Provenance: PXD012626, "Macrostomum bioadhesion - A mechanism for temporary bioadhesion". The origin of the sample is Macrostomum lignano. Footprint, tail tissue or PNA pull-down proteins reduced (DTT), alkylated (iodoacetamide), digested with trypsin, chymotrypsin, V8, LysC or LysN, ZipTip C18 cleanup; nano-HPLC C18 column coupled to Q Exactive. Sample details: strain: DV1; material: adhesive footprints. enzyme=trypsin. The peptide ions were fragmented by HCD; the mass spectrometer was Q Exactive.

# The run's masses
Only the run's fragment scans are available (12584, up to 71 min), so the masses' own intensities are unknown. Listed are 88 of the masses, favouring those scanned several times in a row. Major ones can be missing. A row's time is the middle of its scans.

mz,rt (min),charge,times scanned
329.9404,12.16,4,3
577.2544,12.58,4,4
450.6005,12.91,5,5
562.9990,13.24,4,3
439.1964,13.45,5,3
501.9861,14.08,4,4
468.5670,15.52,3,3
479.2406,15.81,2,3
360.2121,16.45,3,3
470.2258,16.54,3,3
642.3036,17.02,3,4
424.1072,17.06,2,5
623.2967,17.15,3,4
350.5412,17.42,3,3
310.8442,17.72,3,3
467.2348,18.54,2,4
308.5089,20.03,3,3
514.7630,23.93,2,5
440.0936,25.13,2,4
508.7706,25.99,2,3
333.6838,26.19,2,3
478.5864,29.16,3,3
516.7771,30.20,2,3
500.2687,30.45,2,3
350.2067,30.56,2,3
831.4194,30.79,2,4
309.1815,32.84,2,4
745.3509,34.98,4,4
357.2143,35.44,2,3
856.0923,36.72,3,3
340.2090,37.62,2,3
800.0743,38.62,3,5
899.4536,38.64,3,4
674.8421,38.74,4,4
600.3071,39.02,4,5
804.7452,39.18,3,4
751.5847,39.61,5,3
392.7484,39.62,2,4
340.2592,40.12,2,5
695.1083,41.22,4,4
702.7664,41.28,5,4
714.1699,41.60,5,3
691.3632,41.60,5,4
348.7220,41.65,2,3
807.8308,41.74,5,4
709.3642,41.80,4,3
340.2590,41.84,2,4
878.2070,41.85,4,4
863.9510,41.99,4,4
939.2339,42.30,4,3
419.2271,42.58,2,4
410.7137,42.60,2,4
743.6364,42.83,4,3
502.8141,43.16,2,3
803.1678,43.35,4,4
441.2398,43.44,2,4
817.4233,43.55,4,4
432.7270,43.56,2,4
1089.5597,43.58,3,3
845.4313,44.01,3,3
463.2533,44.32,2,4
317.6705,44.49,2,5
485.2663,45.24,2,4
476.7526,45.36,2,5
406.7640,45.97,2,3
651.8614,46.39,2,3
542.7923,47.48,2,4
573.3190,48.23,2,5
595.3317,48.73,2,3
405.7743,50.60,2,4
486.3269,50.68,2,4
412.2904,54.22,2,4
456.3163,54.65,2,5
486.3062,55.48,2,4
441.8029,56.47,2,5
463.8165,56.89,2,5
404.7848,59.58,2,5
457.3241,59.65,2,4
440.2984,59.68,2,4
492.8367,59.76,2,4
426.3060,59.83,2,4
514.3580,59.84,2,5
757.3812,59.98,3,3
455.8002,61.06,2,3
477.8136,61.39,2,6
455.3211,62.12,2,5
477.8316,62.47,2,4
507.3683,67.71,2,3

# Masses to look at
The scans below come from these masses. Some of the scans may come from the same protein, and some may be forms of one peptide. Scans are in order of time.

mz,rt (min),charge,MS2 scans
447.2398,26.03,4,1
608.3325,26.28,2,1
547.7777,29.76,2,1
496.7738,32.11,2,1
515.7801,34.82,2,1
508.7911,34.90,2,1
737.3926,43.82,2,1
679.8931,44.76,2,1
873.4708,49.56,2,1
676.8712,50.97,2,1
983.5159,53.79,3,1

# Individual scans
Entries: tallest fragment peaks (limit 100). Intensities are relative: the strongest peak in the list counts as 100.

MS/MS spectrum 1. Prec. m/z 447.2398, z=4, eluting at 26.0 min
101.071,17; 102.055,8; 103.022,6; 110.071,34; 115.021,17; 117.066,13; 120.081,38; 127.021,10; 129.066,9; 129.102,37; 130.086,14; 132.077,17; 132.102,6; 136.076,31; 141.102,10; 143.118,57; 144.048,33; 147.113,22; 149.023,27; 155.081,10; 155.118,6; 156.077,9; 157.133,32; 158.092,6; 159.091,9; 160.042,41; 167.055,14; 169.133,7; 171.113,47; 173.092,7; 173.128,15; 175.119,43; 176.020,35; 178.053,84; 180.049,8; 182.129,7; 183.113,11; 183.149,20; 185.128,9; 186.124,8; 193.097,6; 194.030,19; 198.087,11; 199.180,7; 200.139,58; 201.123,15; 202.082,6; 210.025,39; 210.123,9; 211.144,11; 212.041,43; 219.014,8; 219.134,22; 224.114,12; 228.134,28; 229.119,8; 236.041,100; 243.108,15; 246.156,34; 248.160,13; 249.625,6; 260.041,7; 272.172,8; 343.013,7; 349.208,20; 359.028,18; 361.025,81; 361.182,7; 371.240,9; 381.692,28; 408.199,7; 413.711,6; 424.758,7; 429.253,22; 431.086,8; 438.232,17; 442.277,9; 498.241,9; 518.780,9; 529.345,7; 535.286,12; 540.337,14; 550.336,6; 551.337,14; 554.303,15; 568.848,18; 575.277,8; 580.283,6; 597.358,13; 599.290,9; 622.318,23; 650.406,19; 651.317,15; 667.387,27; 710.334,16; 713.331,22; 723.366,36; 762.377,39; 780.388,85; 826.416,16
Annotated peaks: 110.071 = Imm-H, 143.118 = a2, 158.092 = y1-NH3, 171.113 = b2, 175.119 = y1, 246.156 = y2, 249.625 = y4^2+, 361.182 = y3, 413.711 = y7^2+, 498.241 = y4, 518.780 = y9^2+, 599.290 = y5, 651.317 = b7, 713.331 = y6, 762.377 = b15-NH3^2+, 826.416 = y7
Top hit: VATAHGNVPLLNTHDAR
Estimated confidence: confident

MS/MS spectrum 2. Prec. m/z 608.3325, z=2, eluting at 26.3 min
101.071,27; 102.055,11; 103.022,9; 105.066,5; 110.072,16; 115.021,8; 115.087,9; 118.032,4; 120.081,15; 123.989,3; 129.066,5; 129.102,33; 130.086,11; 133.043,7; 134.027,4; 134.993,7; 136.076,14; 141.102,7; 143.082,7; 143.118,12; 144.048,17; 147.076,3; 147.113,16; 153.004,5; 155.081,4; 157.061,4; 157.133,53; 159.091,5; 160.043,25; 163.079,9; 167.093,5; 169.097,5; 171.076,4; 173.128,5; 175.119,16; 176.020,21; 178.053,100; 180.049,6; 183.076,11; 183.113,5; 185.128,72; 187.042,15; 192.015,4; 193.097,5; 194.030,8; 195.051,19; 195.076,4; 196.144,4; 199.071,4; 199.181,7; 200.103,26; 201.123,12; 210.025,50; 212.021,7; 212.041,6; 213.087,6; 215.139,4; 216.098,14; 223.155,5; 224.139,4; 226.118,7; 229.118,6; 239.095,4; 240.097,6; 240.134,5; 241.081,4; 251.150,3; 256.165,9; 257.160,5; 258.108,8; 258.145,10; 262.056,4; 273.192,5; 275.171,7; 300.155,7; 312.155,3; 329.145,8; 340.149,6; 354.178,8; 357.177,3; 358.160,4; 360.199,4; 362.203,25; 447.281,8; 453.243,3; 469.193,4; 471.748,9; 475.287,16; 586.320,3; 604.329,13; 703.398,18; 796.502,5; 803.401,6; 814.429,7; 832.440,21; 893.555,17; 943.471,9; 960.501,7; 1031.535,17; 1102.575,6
Annotated peaks: 101.071 = Imm-Q, 102.055 = Imm-E, 129.102 = y1-H2O, 130.086 = y1-NH3, 147.113 = y1, 157.133 = a2, 185.128 = b2, 256.165 = b3, 257.160 = y2-H2O, 258.145 = y2-NH3, 275.171 = y2, 329.145 = int AQE, 340.149 = int EVE-H2O, 357.177 = int QEV, 358.160 = int EVE, 362.203 = y3, 471.748 = y8-H2O^2+, 475.287 = y4, 586.320 = y5-H2O, 604.329 = y5, 703.398 = y6, 814.429 = y7-H2O, 832.440 = y7, 943.471 = y8-NH3, 960.501 = y8, 1031.535 = y9, 1102.575 = y10
Top hit: LAAQEVELSQK
Estimated confidence: confident

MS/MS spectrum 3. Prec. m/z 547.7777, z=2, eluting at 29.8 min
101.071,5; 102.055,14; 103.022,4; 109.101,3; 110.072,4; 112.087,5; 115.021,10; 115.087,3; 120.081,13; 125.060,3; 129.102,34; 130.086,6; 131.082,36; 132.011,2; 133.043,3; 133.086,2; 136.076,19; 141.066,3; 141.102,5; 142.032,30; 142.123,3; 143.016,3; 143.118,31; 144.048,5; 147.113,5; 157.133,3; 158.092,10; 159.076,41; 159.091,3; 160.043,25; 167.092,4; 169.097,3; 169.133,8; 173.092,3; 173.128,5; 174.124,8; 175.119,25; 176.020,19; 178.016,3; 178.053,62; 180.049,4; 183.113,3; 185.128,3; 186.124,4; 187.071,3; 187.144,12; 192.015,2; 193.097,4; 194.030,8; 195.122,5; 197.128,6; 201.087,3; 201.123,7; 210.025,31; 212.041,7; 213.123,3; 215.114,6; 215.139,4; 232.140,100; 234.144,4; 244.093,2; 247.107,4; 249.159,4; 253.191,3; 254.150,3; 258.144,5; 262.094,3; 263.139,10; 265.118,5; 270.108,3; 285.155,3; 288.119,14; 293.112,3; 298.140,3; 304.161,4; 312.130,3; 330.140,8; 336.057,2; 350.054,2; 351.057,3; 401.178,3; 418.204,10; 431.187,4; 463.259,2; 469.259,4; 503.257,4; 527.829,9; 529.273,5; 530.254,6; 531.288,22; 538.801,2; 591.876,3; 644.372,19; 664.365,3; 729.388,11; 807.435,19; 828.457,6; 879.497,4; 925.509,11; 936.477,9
Annotated peaks: 102.055 = Imm-E, 112.087 = Imm-R-NH3, 131.082 = a2, 136.076 = Imm-Y, 141.066 = b2-H2O, 158.092 = y1-NH3, 159.076 = b2, 175.119 = y1, 270.108 = b3-H2O, 288.119 = b3, 304.161 = y2, 401.178 = y3-NH3, 418.204 = y3, 531.288 = y4, 644.372 = y5, 807.435 = y6, 936.477 = y7
Top hit: SAEYLLNER
Estimated confidence: confident

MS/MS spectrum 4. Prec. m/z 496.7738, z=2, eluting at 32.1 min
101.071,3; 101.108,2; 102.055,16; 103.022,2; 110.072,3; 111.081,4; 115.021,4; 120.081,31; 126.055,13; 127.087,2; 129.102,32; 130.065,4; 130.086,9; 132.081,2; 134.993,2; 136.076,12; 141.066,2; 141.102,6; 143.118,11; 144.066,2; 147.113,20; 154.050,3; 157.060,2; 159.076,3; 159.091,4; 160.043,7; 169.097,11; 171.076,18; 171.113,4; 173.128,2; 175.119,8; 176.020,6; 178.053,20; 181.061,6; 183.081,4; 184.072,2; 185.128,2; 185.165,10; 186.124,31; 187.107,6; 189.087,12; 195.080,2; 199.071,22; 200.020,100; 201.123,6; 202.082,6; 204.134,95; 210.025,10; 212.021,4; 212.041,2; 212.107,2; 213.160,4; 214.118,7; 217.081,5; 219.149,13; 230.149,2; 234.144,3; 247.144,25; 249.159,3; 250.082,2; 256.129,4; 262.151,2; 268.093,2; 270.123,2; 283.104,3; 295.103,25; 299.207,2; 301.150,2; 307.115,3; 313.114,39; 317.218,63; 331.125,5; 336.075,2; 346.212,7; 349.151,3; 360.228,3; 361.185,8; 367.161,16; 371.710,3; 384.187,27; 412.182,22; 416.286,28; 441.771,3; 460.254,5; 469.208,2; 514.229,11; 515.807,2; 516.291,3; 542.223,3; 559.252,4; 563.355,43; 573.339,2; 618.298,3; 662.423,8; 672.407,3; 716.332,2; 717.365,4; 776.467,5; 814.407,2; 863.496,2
Annotated peaks: 101.108 = Imm-K, 102.055 = a1, 120.081 = Imm-F, 129.102 = y1-H2O, 130.086 = y1-NH3, 143.118 = int IG-CO, 147.113 = y1, 171.113 = int IG, 184.072 = int SN-H2O, 185.165 = int VI-CO, 186.124 = y2-H2O, 187.107 = y2-NH3, 189.087 = a2, 199.071 = b2-H2O, 202.082 = int SN, 204.134 = y2, 213.160 = int VI, 214.118 = int NV, 217.081 = b2, 219.149 = int VF-CO, 247.144 = int VF, 299.207 = y3-H2O, 301.150 = int SNV, 313.114 = b3-H2O, 317.218 = y3, 331.125 = b3, 346.212 = int VFV, 360.228 = int FVI, 361.185 = int NVF, 412.182 = b4-H2O, 416.286 = y4, 460.254 = int NVFV, 559.252 = b5-H2O, 563.355 = y5, 662.423 = y6, 776.467 = y7, 863.496 = y8
Top hit: ESNVFVIGK
Estimated confidence: confident

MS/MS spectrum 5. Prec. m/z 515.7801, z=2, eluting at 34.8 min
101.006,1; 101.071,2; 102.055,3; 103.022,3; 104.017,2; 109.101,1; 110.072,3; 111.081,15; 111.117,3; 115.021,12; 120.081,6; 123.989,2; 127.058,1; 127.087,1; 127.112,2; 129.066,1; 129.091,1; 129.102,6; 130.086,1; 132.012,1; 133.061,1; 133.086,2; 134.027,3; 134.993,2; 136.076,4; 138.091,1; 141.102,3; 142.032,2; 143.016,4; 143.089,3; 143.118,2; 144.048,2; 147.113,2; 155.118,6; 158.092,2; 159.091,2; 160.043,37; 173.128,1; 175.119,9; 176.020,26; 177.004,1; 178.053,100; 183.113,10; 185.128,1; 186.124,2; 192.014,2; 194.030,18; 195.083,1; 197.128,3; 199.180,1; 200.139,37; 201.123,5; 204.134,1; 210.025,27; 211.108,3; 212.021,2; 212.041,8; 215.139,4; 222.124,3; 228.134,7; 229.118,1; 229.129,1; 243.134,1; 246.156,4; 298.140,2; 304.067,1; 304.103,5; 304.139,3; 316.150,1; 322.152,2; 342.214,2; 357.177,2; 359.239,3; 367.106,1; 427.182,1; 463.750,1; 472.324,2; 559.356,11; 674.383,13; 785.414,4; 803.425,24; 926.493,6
Annotated peaks: 102.055 = Imm-E, 158.092 = y1-NH3, 175.119 = y1, 200.139 = a2, 211.108 = b2-NH3, 228.134 = b2, 229.129 = y2-NH3, 246.156 = y2, 298.140 = int DSL-H2O, 316.150 = int DSL, 342.214 = y3-NH3, 357.177 = b3, 359.239 = y3, 472.324 = y4, 559.356 = y5, 674.383 = y6, 803.425 = y7
Top hit: NLEDSLLAR
Estimated confidence: confident

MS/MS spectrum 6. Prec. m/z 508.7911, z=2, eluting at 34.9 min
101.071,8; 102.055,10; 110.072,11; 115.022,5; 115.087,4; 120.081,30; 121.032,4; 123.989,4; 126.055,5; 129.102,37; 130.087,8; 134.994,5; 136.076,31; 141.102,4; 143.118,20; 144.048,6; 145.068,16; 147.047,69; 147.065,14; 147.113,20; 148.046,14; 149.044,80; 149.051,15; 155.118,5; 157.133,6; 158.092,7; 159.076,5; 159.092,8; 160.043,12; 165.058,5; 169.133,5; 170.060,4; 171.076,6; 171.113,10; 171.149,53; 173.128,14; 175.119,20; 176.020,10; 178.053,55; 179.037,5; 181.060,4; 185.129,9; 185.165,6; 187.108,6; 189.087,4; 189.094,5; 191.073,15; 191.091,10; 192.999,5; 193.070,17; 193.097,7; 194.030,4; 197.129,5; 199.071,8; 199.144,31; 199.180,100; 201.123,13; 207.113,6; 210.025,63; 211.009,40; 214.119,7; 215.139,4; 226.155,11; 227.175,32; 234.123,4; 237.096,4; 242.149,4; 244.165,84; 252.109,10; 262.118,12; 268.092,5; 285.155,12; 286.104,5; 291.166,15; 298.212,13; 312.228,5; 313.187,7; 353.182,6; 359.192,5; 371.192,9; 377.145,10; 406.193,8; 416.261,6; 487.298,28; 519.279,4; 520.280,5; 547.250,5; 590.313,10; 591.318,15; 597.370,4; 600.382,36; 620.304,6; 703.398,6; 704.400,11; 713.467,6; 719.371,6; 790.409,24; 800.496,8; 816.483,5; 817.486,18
Annotated peaks: 120.081 = Imm-F, 129.102 = y1-H2O, 130.087 = y1-NH3, 147.113 = y1, 199.180 = a2, 226.155 = y2-H2O, 227.175 = b2, 244.165 = y2, 285.155 = int AVN, 298.212 = b3, 359.192 = y3, 377.145 = int NFD, 620.304 = y5, 719.371 = y6, 790.409 = y7
Top hit: LIAVNFDPK
Estimated confidence: probable

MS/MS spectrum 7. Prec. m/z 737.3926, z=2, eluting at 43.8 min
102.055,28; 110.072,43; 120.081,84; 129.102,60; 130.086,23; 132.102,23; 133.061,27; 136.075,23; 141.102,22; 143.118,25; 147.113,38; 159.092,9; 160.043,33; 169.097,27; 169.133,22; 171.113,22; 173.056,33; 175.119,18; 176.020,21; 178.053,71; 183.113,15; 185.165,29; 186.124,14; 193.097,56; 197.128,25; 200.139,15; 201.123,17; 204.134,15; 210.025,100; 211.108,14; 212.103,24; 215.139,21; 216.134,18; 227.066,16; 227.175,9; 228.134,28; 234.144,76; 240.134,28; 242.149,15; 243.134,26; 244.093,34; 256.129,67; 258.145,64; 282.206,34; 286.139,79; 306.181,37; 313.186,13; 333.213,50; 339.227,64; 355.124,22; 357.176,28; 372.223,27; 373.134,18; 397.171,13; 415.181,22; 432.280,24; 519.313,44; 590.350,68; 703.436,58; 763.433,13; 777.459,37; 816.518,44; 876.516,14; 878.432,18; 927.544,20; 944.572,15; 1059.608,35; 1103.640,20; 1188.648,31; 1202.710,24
Annotated peaks: 102.055 = Imm-E, 129.102 = y1-H2O, 130.086 = y1-NH3, 147.113 = y1, 173.056 = b2, 216.134 = y2-H2O, 234.144 = y2, 258.145 = a3, 286.139 = b3, 333.213 = y3, 355.124 = int EDQ-H2O, 357.176 = int DQL, 373.134 = int EDQ, 397.171 = b4-H2O, 415.181 = b4, 432.280 = y4, 519.313 = y5, 590.350 = y6, 703.436 = y7, 816.518 = y8, 927.544 = y9-NH3, 944.572 = y9, 1059.608 = y10, 1188.648 = y11
Top hit: DGLEDQLLASVVSK
Estimated confidence: confident

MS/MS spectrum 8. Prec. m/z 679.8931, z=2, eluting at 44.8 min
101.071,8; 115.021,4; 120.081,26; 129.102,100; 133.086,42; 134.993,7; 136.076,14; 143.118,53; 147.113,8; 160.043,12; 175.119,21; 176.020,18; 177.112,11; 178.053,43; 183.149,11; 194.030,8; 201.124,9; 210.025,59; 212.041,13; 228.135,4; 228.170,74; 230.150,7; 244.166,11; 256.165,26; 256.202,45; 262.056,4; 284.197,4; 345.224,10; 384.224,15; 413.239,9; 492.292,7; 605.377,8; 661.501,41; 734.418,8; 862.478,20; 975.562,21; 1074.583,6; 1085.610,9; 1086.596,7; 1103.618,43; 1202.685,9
Annotated peaks: 101.071 = Imm-Q, 120.081 = Imm-F, 129.102 = a1, 175.119 = y1, 228.135 = int VQ, 228.170 = a2, 256.165 = b2, 345.224 = y3, 384.224 = b3, 492.292 = y4, 605.377 = y5, 734.418 = y6, 862.478 = y7, 975.562 = y8, 1086.596 = y9-NH3, 1103.618 = y9, 1202.685 = y10
Top hit: (cam)-VVQLQELFAVR
Estimated confidence: likely

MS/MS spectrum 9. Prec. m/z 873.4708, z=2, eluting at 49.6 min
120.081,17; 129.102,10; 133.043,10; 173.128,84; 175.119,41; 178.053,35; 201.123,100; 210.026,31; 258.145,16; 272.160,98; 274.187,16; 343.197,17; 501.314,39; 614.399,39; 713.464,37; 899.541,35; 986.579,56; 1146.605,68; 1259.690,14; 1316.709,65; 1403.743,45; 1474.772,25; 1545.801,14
Annotated peaks: 133.043 = Imm-C(cam), 173.128 = a2, 175.119 = y1, 201.123 = b2, 258.145 = int SGL, 272.160 = b3, 274.187 = y2, 343.197 = b4, 501.314 = y4, 614.399 = y5, 713.464 = y6, 899.541 = y7, 986.579 = y8, 1146.605 = y9, 1259.690 = y10, 1316.709 = y11, 1403.743 = y12, 1474.772 = y13, 1545.801 = y14
Top hit: SIAASGLC(cam)SWVINIVR
Estimated confidence: confident

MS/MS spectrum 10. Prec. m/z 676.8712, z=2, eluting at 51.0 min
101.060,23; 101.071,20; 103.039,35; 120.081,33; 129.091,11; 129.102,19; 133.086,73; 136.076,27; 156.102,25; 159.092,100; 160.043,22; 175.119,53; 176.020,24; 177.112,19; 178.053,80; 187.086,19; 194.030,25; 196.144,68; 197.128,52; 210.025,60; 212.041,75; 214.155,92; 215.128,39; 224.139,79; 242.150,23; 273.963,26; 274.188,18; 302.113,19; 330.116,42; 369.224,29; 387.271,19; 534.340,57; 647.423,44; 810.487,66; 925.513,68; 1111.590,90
Annotated peaks: 101.071 = a1, 120.081 = Imm-F, 136.076 = Imm-Y, 159.092 = Imm-W, 175.119 = y1, 214.155 = a2, 224.139 = b2-H2O, 242.150 = b2, 274.188 = y2, 302.113 = int WD, 387.271 = y3, 534.340 = y4, 647.423 = y5, 810.487 = y6, 925.513 = y7, 1111.590 = y8
Top hit: QLWDYIFLVR
Estimated confidence: confident

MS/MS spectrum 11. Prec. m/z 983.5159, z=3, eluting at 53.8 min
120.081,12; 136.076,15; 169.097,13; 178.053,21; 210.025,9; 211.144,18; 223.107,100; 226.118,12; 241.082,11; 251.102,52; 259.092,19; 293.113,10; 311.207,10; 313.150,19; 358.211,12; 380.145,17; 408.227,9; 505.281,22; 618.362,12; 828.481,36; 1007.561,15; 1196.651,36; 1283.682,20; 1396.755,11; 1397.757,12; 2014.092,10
Annotated peaks: 120.081 = Imm-F, 136.076 = Imm-Y, 169.097 = int PA, 211.144 = int IP, 223.107 = a2, 226.118 = int GPA, 241.082 = int EE-H2O, 251.102 = b2, 259.092 = int EE, 293.113 = int YE, 313.150 = int SGPA, 358.211 = int PIF, 380.145 = b3, 408.227 = int IFF, 505.281 = int PIFF, 618.362 = int PIFFI, 828.481 = y7, 1007.561 = y18^2+, 1196.651 = y11, 1283.682 = y12, 1396.755 = y13, 1397.757 = y13 isotope
Top hit: SYEESGPAIPIFFILSPGVDPLKDVEK via the M+1 peak
Estimated confidence: probable

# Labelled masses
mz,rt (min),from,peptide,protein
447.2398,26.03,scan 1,VATAHGNVPLLNTHDAR,S4 RNA-binding domain-containing protein (A0A1I8J519)
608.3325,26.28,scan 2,LAAQEVELSQK,DHC_N1 domain-containing protein (A0A1I8HMD7)
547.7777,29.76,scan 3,SAEYLLNER,DHC_N1 domain-containing protein (A0A1I8HMD7)
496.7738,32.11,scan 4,ESNVFVIGK,S4 RNA-binding domain-containing protein (A0A1I8J519)
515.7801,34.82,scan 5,NLEDSLLAR,DHC_N1 domain-containing protein (A0A1I8HMD7)
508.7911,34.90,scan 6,LIAVNFDPK,DHC_N1 domain-containing protein (A0A1I8HMD7)
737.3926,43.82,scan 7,DGLEDQLLASVVSK,DHC_N1 domain-containing protein (A0A1I8HMD7)
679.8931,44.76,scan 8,(cam)-VVQLQELFAVR (uncertain),"DHC_N1 domain-containing protein (A0A1I8HMD7), if the peptide is right"
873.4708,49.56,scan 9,SIAASGLC(cam)SWVINIVR,DHC_N1 domain-containing protein (A0A1I8HMD7)
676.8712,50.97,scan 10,QLWDYIFLVR,DHC_N1 domain-containing protein (A0A1I8HMD7)
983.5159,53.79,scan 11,SYEESGPAIPIFFILSPGVDPLKDVEK via the M+1 peak,DHC_N1 domain-containing protein (A0A1I8HMD7)

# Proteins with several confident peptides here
- Scans 1 and 4: 2 peptides of S4 RNA-binding domain-containing protein (A0A1I8J519). These scans cover residues 435-451 and 527-535 of its 794 residues.
- Scans 2, 3, 5, 6, 7, 9, 10 and 11: 8 peptides of DHC_N1 domain-containing protein (A0A1I8HMD7). These scans cover residues 932-940, 1554-1563, 3280-3288, 3344-3354, 3516-3531, 3837-3850, 3875-3883 and 4146-4172 of its 4262 residues. Scan 8 may belong here too.